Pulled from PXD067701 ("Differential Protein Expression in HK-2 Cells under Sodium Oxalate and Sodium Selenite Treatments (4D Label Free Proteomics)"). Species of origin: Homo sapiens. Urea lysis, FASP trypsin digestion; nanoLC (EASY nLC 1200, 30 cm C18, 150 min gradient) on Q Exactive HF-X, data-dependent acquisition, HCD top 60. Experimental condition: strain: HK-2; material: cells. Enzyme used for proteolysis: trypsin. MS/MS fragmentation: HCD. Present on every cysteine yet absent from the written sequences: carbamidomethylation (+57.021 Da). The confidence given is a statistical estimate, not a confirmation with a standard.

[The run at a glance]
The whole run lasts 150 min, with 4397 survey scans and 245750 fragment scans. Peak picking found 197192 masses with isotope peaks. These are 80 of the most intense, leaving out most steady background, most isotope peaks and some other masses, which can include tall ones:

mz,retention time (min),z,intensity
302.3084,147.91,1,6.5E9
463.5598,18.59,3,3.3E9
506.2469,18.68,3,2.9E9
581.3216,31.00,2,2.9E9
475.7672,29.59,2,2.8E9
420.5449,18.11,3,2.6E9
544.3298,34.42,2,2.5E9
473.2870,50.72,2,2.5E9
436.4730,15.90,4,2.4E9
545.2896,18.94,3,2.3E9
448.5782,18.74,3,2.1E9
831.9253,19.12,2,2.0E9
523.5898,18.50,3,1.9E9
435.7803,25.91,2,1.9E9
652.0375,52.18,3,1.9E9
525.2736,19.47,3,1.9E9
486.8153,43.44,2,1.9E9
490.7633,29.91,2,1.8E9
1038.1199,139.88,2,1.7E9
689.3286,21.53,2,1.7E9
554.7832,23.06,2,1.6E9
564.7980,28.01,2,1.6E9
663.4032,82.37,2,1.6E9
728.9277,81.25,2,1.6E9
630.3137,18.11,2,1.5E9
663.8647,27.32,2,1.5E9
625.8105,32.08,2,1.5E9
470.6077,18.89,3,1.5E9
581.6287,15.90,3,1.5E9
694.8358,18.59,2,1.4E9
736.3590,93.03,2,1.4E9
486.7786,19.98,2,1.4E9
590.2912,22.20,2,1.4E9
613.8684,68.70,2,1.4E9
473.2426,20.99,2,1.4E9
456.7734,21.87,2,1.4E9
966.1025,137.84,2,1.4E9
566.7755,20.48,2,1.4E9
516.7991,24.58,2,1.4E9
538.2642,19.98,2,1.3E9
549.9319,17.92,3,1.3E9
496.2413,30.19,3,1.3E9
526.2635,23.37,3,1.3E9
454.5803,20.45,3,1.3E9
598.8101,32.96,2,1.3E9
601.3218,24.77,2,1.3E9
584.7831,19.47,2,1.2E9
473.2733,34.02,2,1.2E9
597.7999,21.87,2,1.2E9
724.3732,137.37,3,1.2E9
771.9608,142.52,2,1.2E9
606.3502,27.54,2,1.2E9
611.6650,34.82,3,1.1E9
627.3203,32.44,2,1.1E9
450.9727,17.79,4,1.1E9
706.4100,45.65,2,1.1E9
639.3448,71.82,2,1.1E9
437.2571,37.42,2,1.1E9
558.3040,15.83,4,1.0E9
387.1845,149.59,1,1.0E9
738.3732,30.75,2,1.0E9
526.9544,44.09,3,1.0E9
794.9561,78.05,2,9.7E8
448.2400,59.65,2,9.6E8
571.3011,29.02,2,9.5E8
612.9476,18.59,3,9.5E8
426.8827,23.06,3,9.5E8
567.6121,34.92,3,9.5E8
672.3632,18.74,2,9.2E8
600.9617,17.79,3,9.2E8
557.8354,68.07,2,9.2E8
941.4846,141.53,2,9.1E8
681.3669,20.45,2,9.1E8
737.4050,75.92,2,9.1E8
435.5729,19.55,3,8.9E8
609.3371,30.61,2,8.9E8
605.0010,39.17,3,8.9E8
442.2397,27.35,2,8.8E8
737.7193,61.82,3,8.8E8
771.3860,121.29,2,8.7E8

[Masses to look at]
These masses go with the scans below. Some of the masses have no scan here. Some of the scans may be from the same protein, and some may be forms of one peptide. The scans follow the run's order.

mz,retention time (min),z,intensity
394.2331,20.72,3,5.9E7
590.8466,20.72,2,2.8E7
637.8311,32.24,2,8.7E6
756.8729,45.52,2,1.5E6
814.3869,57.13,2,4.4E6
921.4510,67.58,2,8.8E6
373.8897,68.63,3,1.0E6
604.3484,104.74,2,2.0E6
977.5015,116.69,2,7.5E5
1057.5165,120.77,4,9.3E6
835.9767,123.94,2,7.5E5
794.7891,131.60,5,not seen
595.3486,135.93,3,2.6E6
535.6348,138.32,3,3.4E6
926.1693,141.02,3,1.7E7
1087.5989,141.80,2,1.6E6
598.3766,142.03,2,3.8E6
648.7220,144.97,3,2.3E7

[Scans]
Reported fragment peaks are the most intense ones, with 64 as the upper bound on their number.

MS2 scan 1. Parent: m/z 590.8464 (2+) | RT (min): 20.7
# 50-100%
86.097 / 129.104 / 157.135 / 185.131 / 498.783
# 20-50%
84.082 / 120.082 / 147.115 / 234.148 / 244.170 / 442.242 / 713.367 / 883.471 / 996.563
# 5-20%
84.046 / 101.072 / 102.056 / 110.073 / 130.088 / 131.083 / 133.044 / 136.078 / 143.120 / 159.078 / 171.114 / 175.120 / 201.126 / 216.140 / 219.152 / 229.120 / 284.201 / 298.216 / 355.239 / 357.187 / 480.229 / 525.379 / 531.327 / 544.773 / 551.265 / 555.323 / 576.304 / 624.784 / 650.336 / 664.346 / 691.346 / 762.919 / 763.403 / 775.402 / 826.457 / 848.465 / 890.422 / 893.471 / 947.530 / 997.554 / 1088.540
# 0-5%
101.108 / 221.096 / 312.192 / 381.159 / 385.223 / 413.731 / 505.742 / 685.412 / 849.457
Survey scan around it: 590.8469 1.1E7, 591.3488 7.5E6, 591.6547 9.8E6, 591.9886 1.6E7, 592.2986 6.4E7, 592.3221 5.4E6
Matched peaks: {"147.115": "y1 +K", "234.148": "y2 +S", "883.471": "y8", "442.242": "y8^2", "996.563": "y9 +L", "498.783": "y9^2", "185.131": "b2 +LA", "298.216": "b3 +L", "129.104": "y1-18", "130.088": "y1-17", "216.140": "y2-18", "157.135": "a2", "143.120": "internal LG-28", "171.114": "internal LG", "84.082": "Imm-K-17", "86.097": "Imm-L/I", "101.108": "Imm-K", "110.073": "Imm-H"}
Proposed peptide: LALHLNLGDSK (prob. 0.90)
Source protein: Contactin-associated protein-like 5 (CNTNAP5, Q8WYK1)
Likely also present: KAIVICPTDEDLKDR/3 at m/z 591.65, with y1 175.120, b5 525.379, b6 685.412, y6 775.402, y9 1088.540

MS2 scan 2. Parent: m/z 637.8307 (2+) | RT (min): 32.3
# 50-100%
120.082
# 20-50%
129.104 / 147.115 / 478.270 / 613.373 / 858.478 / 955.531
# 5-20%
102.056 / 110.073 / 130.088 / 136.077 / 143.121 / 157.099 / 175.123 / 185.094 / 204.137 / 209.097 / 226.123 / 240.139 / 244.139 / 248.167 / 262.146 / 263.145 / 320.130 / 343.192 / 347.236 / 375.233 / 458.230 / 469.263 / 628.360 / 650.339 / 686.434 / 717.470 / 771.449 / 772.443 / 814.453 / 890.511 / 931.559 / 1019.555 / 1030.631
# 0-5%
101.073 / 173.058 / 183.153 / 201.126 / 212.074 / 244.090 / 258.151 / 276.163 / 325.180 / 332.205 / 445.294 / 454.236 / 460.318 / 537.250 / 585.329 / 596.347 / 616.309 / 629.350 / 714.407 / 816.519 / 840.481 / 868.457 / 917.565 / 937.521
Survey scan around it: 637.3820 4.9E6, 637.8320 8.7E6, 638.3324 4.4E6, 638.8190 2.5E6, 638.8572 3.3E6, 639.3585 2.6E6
Matched peaks: {"147.115": "y1 +K", "613.373": "y6", "771.449": "y8 +GT", "858.478": "y9 +S", "955.531": "y10 +P", "478.270": "y10^2", "173.058": "b2 +DG", "320.130": "b3 +F", "129.104": "y1-18", "130.088": "y1-17", "201.126": "y2-17", "596.347": "y6-17", "937.521": "y10-18", "469.263": "y10-18^2", "157.099": "internal PS-28", "185.094": "internal PS", "120.082": "Imm-F"}
Proposed peptide: DGFPSGTPALNAK (prob. 0.95)
Source protein: Serine/threonine-protein kinase PAK 2 (PAK2, Q13177)
Likely also present: DKVDVASVIVTK/2 at m/z 637.38, with y3 347.236, b4 458.230, y4 460.318, y9 931.559, y10 1030.631

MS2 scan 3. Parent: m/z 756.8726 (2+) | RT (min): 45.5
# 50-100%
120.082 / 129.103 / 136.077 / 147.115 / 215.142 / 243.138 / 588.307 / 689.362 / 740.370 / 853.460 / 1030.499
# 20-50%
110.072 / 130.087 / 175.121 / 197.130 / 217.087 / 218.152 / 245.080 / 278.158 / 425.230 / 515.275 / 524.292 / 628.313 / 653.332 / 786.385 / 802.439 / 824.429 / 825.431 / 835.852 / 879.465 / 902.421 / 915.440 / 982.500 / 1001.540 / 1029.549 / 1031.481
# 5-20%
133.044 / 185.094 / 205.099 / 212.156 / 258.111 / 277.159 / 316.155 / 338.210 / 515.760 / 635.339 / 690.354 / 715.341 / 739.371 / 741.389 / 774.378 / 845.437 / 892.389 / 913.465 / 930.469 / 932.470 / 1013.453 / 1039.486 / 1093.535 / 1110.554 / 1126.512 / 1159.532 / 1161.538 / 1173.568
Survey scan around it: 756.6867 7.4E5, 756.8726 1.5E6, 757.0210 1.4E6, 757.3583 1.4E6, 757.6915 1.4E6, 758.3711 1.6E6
Matched peaks: {"147.115": "y1 +K", "588.307": "y5", "689.362": "y6 +T", "802.439": "y7 +I", "1001.540": "y9 +AQ", "205.099": "b2 +FG", "129.103": "y1-18", "130.087": "y1-17", "913.465": "y8-17", "120.082": "Imm-F", "133.044": "Imm-C(cam)"}
Proposed peptide: FGFCAQITPEQSK (prob. 0.99)
Source protein: Serine/threonine-protein kinase PAK 2 (PAK2, Q13177) (or a close relative)

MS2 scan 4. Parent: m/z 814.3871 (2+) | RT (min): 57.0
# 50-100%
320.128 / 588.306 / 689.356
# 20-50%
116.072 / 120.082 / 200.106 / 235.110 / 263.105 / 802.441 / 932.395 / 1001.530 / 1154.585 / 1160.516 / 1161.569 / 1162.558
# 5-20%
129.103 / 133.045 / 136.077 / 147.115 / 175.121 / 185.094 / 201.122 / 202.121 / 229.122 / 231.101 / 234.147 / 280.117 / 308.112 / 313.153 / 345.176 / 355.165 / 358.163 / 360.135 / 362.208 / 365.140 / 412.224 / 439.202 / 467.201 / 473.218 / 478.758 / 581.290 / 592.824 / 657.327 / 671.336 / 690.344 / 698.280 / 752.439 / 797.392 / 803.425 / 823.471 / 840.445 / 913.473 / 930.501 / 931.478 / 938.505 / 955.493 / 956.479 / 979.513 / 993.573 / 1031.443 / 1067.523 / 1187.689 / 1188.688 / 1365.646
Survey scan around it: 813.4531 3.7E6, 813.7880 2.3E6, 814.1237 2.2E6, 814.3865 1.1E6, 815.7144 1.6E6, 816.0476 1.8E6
Compared with scan 3, this peptide measures about 115.03 Da heavier. Shared peaks include that scan's y1, y5, y6, y7 and y9. Moved by the same mass: that scan's b2 to 320.128 (b3 here).
Matched peaks: {"147.115": "y1 +K", "234.147": "y2 +S", "362.208": "y3 +Q", "588.306": "y5 +PE", "689.356": "y6 +T", "802.441": "y7 +I", "930.501": "y8 +Q", "1001.530": "y9 +A", "1161.569": "y10 +C", "581.290": "y10^2", "263.105": "b2 +DF", "320.128": "b3 +G", "467.201": "b4 +F", "129.103": "y1-18", "913.473": "y8-17", "235.110": "a2", "439.202": "a4", "200.106": "internal AQ", "280.117": "internal FC-28", "308.112": "internal FC", "355.165": "internal PEQ", "360.135": "internal CAQ", "120.082": "Imm-F", "133.045": "Imm-C(cam)"}
Proposed peptide: DFGFCAQITPEQSK (prob. 0.99)
Source protein: Serine/threonine-protein kinase PAK 2 (PAK2, Q13177) (or a close relative)

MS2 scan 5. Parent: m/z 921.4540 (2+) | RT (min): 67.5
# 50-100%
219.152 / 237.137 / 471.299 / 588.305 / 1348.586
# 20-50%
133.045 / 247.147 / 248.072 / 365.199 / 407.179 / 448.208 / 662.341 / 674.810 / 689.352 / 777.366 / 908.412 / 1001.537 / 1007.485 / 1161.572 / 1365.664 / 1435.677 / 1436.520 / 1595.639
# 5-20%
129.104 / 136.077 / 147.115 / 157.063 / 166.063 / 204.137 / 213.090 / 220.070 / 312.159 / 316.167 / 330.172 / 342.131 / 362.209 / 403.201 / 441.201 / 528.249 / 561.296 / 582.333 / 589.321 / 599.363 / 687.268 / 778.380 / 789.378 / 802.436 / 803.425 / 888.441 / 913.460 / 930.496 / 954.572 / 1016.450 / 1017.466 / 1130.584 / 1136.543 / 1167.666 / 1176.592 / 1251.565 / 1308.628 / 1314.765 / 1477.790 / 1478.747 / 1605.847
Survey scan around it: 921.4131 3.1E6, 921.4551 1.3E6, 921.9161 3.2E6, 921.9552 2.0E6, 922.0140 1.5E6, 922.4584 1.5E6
Relative to scan 4, this peptide measures about 214.13 Da heavier. Recurring here: scan 4's y1, y3, y5, y6, y7, y8, y9 and y10.
Matched peaks: {"147.115": "y1 +K", "362.209": "y3 +QS", "588.305": "y5 +PE", "689.352": "y6 +T", "802.436": "y7 +I", "930.496": "y8 +Q", "1001.537": "y9 +A", "1161.572": "y10 +C", "1308.628": "y11 +F", "1365.664": "y12 +G", "330.172": "b3 +LTD", "129.104": "y1-18", "913.460": "y8-17", "312.159": "b3-18", "133.045": "Imm-C(cam)"}
Proposed peptide: LTDFGFCAQITPEQSK (prob. 0.99)
Source protein: Serine/threonine-protein kinase PAK 2 (PAK2, Q13177) (or a close relative)
Likely also present: VHQYFNVELIQPGAVK/2 at m/z 921.51, with b2 237.137, b3 365.199, y5 471.299, b6 789.378, b7 888.441, y9 954.572, y12 1314.765

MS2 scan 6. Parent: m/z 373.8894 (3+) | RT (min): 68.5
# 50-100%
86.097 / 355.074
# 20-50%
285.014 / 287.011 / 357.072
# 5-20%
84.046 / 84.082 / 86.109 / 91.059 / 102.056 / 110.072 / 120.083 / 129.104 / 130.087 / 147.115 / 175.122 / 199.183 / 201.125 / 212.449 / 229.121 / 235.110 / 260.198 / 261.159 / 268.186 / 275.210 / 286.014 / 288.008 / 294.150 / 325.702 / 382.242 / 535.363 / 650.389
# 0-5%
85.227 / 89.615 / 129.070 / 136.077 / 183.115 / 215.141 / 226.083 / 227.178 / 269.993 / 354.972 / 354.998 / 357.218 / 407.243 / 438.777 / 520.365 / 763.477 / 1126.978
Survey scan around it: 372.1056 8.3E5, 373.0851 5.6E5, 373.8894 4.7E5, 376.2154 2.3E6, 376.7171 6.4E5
Matched peaks: {"147.115": "y1 +K", "260.198": "y2 +L", "650.389": "y5 +YNL", "325.702": "y5^2", "763.477": "y6 +I", "382.242": "y6^2", "438.777": "y7^2 +L", "129.104": "y1-18", "130.087": "y1-17", "226.083": "b2-18", "84.046": "Imm-Q-17", "84.082": "Imm-K-17", "86.097": "Imm-L/I", "136.077": "Imm-Y"}
Proposed peptide: DQLIYNLLK (prob. 0.95)
Source protein: L-lactate dehydrogenase A chain (LDHA, P00338)

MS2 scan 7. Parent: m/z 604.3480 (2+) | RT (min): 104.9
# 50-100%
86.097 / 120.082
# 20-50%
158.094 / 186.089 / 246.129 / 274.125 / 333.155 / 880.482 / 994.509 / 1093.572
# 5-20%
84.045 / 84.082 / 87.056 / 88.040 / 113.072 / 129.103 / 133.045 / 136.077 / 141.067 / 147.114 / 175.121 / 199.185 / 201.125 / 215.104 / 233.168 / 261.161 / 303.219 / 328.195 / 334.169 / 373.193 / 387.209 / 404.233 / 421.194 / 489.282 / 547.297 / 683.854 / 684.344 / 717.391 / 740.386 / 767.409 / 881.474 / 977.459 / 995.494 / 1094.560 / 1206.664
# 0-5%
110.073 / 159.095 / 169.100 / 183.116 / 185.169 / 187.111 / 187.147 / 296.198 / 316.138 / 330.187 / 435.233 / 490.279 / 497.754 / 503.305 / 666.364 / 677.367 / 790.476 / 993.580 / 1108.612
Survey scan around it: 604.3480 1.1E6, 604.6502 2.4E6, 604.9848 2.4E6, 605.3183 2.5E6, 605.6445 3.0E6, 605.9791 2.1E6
Matched peaks: {"147.114": "y1 +K", "404.233": "y3 +AW", "503.305": "y4 +V", "666.364": "y5 +Y", "767.409": "y6 +T", "880.482": "y7 +L", "993.580": "y8 +I", "1108.612": "y9 +D", "215.104": "b2 +VD", "129.103": "y1-18", "387.209": "y3-17", "187.111": "a2", "84.082": "Imm-K-17", "86.097": "Imm-L/I", "88.040": "Imm-D", "136.077": "Imm-Y"}
Proposed peptide: VDILTYVAWK (prob. 0.99)
Source protein: L-lactate dehydrogenase A chain (LDHA, P00338) (or a close relative)

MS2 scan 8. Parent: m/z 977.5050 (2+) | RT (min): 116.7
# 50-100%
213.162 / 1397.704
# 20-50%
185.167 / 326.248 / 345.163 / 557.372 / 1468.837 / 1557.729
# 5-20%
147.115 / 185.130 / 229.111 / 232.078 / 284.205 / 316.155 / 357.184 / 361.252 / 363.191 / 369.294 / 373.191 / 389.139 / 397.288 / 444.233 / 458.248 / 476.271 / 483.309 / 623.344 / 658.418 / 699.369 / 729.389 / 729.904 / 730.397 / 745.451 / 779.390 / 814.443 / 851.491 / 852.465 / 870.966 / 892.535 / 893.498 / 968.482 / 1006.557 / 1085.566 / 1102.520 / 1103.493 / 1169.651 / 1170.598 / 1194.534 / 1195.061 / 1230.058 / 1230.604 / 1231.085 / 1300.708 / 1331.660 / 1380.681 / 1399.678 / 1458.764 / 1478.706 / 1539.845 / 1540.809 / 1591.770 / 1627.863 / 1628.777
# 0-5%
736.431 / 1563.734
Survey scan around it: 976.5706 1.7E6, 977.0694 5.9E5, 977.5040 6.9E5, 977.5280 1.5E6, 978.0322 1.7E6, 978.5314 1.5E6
Matched peaks: -
Proposed peptide: no peptide assigned

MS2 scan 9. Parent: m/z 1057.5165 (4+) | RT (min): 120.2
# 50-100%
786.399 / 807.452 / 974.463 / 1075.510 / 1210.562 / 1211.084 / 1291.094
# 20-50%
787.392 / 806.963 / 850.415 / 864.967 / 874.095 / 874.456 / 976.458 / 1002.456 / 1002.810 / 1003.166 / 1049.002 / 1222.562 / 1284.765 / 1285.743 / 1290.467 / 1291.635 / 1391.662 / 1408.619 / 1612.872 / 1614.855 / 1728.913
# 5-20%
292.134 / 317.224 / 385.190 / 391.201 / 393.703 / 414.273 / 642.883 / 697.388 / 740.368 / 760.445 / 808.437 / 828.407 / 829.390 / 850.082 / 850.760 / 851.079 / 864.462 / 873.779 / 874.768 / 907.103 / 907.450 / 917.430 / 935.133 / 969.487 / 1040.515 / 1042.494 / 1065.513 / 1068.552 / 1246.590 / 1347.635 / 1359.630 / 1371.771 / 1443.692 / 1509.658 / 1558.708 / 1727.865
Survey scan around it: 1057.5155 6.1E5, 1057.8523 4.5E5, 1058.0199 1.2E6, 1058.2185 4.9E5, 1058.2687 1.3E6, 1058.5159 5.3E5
Matched peaks: {"786.399": "y6", "393.703": "y6^2", "917.430": "y7 +M", "974.463": "y8 +G", "1075.510": "y9 +T", "1222.562": "y10 +F", "1408.619": "y12 +GE", "1509.658": "y13 +T", "385.190": "b6^2", "969.487": "b8 +IS", "1065.513": "b18^2", "850.082": "b22^3", "864.462": "b7-18", "1347.635": "b12-18", "850.415": "b22^3+i"}
Proposed peptide: EKERPEISPPSDFEHTIHVGFDAVTGEFTGMPEQWAR (prob. 0.90)
Source protein: Serine/threonine-protein kinase PAK 2 (PAK2, Q13177)

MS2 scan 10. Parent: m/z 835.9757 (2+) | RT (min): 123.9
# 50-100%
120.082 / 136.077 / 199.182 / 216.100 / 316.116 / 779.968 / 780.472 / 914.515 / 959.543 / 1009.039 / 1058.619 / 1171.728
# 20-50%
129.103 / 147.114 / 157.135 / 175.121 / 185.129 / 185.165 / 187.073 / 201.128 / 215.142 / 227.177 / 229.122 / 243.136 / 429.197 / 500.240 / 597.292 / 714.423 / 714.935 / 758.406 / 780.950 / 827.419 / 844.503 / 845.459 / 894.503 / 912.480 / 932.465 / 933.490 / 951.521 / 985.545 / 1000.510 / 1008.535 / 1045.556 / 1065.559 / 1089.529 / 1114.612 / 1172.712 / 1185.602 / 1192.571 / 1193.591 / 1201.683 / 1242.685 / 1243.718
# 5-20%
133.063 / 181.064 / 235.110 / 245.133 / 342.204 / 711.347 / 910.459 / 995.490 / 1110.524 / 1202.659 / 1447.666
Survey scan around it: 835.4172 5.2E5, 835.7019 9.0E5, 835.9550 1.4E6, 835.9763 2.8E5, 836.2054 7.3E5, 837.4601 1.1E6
Matched peaks: {"147.114": "y1 +K", "959.543": "y8", "1058.619": "y9 +V", "187.073": "b2 +AD", "316.116": "b3 +E", "429.197": "b4 +L", "500.240": "b5 +A", "827.419": "b8 +LVD", "129.103": "y1-18"}
Proposed peptide: ADELALVDVLEDKLK (prob. 0.50) or ADELALVDVIEDKLK (prob. 0.50)
The sequence fits with Ile and with Leu.
Source protein: L-lactate dehydrogenase A chain (LDHA, P00338) (or a close relative)

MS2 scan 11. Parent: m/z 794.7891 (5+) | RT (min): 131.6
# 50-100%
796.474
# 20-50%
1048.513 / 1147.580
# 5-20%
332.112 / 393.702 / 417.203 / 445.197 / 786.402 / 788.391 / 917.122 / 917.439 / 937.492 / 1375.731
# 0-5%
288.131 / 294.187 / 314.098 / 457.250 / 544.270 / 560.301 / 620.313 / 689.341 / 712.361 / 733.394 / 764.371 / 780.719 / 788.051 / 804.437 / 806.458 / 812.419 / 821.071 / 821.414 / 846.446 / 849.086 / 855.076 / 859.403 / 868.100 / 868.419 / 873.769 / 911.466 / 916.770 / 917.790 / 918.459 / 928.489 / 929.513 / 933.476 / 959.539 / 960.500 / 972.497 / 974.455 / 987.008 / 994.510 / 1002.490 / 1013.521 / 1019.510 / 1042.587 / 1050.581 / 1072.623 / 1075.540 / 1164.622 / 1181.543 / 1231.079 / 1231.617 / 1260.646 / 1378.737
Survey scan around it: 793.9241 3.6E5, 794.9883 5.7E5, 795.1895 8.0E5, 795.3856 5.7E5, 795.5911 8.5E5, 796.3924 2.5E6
Relative to scan 9, this peptide measures about 257.13 Da lighter. Shared peaks include scan 9's y6, y6^2, y7 and y8. Shifted by that mass, divided by the ion's charge: scan 9's b8 to 712.361 (b6 here), b22^3 to 764.371 (b20^3 here).
Matched peaks: {"560.301": "y4", "689.341": "y5 +E", "786.402": "y6 +P", "393.702": "y6^2", "917.439": "y7 +M", "974.455": "y8 +G", "712.361": "b6", "868.419": "b15^2", "764.371": "b20^3", "1181.543": "b21^2 +A", "788.051": "b21^3", "1231.079": "b22^2 +V", "821.071": "b22^3", "873.769": "b24^3 +TG", "916.770": "b25^3 +E", "859.403": "b15-18^2", "788.391": "b21^3+i"}
Proposed peptide: ERPEISPPSDFEHTIHVGFDAVTGEFTGMPEQWAR (prob. 0.90)
Source protein: Serine/threonine-protein kinase PAK 2 (PAK2, Q13177)

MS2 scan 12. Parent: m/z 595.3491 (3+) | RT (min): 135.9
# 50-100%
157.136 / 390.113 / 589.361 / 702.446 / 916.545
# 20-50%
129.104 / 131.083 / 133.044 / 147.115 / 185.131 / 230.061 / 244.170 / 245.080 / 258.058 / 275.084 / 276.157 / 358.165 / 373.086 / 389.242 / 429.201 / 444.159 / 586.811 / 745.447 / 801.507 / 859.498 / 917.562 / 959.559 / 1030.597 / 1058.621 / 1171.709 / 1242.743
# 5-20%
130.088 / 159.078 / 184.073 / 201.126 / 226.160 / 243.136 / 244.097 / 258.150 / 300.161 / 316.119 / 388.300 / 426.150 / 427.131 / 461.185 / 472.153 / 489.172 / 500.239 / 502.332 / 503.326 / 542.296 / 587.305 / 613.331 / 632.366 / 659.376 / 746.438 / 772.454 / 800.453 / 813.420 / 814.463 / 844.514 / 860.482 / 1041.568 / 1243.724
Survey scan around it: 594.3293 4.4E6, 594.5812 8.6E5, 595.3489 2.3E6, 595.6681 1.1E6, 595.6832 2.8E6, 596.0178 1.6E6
Matched peaks: {"147.115": "y1 +K", "388.300": "y3 +KL", "503.326": "y4 +D", "632.366": "y5 +E", "745.447": "y6 +L", "844.514": "y7 +V", "959.559": "y8 +D", "1058.621": "y9 +V", "1171.709": "y10 +L", "1242.743": "y11 +A", "800.453": "y14^2 +DEL", "185.131": "b2 +LA", "300.161": "b3 +D", "429.201": "b4 +E", "542.296": "b5 +L", "613.331": "b6 +A", "129.104": "y1-18", "130.088": "y1-17", "157.136": "a2", "316.119": "internal ADE", "358.165": "internal DEL"}
Proposed peptide: LADELALVDVLEDKLK (prob. 0.50) or LADELALVDVIEDKLK (prob. 0.50)
The sequence fits with Ile and with Leu.
Source protein: L-lactate dehydrogenase A chain (LDHA, P00338) (or a close relative)

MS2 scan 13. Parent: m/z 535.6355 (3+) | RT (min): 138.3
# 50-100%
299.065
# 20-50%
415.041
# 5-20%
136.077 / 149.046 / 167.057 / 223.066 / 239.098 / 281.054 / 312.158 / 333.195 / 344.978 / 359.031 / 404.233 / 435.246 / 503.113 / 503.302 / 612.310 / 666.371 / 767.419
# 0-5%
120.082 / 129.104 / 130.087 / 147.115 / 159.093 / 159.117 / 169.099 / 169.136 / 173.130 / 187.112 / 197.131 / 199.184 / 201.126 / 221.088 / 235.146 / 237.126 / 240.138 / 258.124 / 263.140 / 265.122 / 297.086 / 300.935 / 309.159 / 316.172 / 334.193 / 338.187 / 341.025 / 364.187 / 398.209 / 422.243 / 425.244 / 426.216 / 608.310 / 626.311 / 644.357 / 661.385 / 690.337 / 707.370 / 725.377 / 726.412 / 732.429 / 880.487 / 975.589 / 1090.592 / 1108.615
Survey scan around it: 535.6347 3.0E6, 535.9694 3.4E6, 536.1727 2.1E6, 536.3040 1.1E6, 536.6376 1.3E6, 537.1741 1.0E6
Against scan 7, this peptide measures about 397.20 Da heavier. The peaks in common include scan 7's y1, y3, y4, y5, y6 and y9. Shifted by that mass: that scan's b2 to 612.310 (b6 here).
Matched peaks: {"147.115": "y1 +K", "333.195": "y2 +W", "404.233": "y3 +A", "503.302": "y4 +V", "666.371": "y5 +Y", "767.419": "y6 +T", "1108.615": "y9 +DIL", "187.112": "b2 +VS", "398.209": "b4 +NP", "612.310": "b6 +VD", "129.104": "y1-18", "130.087": "y1-17", "316.172": "y2-17", "975.589": "y8-18", "1090.592": "y9-18", "644.357": "y11-17^2", "169.099": "b2-18", "707.370": "b7-18", "159.117": "a2", "312.158": "internal PVD", "425.244": "internal PVDI", "136.077": "Imm-Y", "159.093": "Imm-W"}
Proposed peptide: VSNPVDILTYVAWK (prob. 0.99)
Source protein: L-lactate dehydrogenase A chain (LDHA, P00338) (or a close relative)

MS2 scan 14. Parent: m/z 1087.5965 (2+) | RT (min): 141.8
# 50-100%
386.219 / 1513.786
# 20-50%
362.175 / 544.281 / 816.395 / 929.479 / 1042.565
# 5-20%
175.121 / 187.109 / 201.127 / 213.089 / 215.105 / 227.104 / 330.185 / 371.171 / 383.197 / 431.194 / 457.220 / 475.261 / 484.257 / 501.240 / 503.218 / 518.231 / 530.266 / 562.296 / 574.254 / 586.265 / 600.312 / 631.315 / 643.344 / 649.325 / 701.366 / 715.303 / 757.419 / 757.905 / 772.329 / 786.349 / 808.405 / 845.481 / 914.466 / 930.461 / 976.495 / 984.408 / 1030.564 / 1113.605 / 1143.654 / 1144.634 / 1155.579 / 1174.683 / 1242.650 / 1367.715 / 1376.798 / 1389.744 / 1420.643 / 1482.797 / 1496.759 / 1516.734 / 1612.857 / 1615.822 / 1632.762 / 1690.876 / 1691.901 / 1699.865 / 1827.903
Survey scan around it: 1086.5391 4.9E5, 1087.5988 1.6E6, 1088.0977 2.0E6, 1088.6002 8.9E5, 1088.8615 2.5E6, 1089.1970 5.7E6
Matched peaks: {"845.481": "y8", "1030.564": "y10 +GQ", "1143.654": "y11 +L", "757.419": "y14^2 +PCI", "215.105": "b2 +DV", "362.175": "b3 +F", "475.261": "b4 +L", "562.296": "b5 +S", "1144.634": "b10", "544.281": "b5-18", "643.344": "b6-18", "187.109": "a2"}
Proposed peptide: DVFLSVPCILGQNGISDLVK (prob. 0.90)
Source protein: L-lactate dehydrogenase A chain (LDHA, P00338)

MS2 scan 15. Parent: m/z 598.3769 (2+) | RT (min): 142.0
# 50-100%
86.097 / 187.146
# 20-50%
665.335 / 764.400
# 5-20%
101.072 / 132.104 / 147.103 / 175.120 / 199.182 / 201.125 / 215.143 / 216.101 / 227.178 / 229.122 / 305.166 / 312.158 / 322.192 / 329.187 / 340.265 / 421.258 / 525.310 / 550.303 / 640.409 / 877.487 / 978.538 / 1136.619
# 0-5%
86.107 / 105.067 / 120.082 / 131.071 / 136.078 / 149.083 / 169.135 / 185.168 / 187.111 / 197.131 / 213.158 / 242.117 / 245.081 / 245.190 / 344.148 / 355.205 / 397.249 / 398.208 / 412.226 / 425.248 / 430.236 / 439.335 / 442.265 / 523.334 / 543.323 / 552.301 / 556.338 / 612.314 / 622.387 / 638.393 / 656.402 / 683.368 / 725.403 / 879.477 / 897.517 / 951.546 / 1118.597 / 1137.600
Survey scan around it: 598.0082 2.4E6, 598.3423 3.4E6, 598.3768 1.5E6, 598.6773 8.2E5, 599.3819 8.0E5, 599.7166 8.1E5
Matched peaks: {"132.104": "y1 +L", "245.190": "y2 +I", "556.338": "y5 +PVD", "227.178": "b2 +LL", "340.265": "b3 +I", "439.335": "b4 +V", "640.409": "b6 +SN", "951.546": "b9 +PVD", "622.387": "b6-18", "199.182": "a2", "312.158": "internal PVD", "398.208": "internal VSNP", "425.248": "internal PVDI", "86.097": "Imm-L/I"}
Proposed peptide: LLIVSNPVDIL (prob. 0.50) or LIIVSNPVDIL (prob. 0.20)
The sequence fits with Ile and with Leu.
Source protein: L-lactate dehydrogenase A chain (LDHA, P00338) (or a close relative), if the peptide is right

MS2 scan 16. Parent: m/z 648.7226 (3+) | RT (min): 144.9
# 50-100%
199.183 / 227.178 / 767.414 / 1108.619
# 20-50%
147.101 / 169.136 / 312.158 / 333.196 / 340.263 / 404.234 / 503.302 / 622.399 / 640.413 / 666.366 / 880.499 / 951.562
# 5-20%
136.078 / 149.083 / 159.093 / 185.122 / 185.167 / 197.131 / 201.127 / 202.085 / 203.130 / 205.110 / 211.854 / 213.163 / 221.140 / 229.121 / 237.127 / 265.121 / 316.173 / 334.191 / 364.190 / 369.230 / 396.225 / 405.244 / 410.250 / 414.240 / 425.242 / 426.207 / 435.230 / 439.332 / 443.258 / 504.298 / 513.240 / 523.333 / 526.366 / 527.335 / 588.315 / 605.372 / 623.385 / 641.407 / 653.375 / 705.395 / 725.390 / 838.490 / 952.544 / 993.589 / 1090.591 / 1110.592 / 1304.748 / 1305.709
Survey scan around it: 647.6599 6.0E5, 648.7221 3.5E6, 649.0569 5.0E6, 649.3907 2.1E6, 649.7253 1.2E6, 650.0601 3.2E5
Against scan 13, this peptide measures about 339.26 Da heavier. The peaks in common include that scan's y2, y3, y4, y5, y6 and y9. Shifted by that mass: scan 13's b2 to 526.366 (b5 here), b6 to 951.562 (b9 here).
Matched peaks: {"333.196": "y2 +WK", "404.234": "y3 +A", "503.302": "y4 +V", "666.366": "y5 +Y", "767.414": "y6 +T", "880.499": "y7 +L", "993.589": "y8 +I", "1108.619": "y9 +D", "1304.748": "y11 +PV", "227.178": "b2 +LL", "340.263": "b3 +I", "439.332": "b4 +V", "526.366": "b5 +S", "640.413": "b6 +N", "951.562": "b9 +PVD", "316.173": "y2-17", "622.399": "b6-18", "623.385": "b6-17", "199.183": "a2", "169.136": "internal PV-28", "185.167": "internal IV-28", "197.131": "internal PV", "201.127": "internal DI-28", "202.085": "internal SN", "213.163": "internal IV", "229.121": "internal DI", "237.127": "internal TY-28", "265.121": "internal TY", "312.158": "internal PVD", "364.190": "internal TYV", "414.240": "internal IVSN", "425.242": "internal PVDI", "426.207": "internal NPVD", "435.230": "internal TYVA", "443.258": "internal DILT", "136.078": "Imm-Y", "159.093": "Imm-W"}
Proposed peptide: LLIVSNPVDILTYVAWK (prob. 0.90) or LIIVSNPVDILTYVAWK (prob. 0.10)
The sequence fits with Ile and with Leu.
Source protein: L-lactate dehydrogenase A chain (LDHA, P00338) (or a close relative)

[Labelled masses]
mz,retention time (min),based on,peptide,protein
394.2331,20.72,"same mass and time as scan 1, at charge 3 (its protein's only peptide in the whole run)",LALHLNLGDSK,CNTNAP5 (rests on one peptide)
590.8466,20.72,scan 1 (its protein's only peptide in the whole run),LALHLNLGDSK,CNTNAP5 (rests on one peptide)
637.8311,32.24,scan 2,DGFPSGTPALNAK,PAK2
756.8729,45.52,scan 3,FGFCAQITPEQSK,PAK2 (or a close relative)
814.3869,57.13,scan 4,DFGFCAQITPEQSK,PAK2 (or a close relative)
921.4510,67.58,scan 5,LTDFGFCAQITPEQSK,PAK2 (or a close relative)
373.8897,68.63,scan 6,DQLIYNLLK,LDHA
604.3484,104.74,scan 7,VDILTYVAWK,LDHA (or a close relative)
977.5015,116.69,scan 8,unknown,-
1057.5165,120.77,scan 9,EKERPEISPPSDFEHTIHVGFDAVTGEFTGMPEQWAR,PAK2
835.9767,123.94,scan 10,ADELALVDVLEDKLK (I or L uncertain),LDHA (or a close relative)
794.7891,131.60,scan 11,ERPEISPPSDFEHTIHVGFDAVTGEFTGMPEQWAR,PAK2
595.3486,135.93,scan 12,LADELALVDVLEDKLK (I or L uncertain),LDHA (or a close relative)
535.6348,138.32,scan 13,VSNPVDILTYVAWK,LDHA (or a close relative)
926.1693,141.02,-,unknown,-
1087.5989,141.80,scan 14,DVFLSVPCILGQNGISDLVK,LDHA
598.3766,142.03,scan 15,LLIVSNPVDIL (uncertain),"LDHA (or a close relative), if the peptide is right"
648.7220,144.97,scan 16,LLIVSNPVDILTYVAWK,LDHA (or a close relative)

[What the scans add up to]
- Scans 2, 3, 4, 5, 9 and 11: 6 peptides of Serine/threonine-protein kinase PAK 2 (PAK2, Q13177). These scans cover residues 68-104, 148-160 and 384-399 of its 524 residues. 3 of the peptides could also come from a close relative.
- Scans 6, 7, 10, 12, 13, 14 and 16: 7 peptides of L-lactate dehydrogenase A chain (LDHA, P00338). These scans cover residues 6-14, 44-59, 133-149 and 286-305 of its 332 residues. 5 of the peptides could also come from a close relative. Scan 15 may belong here too.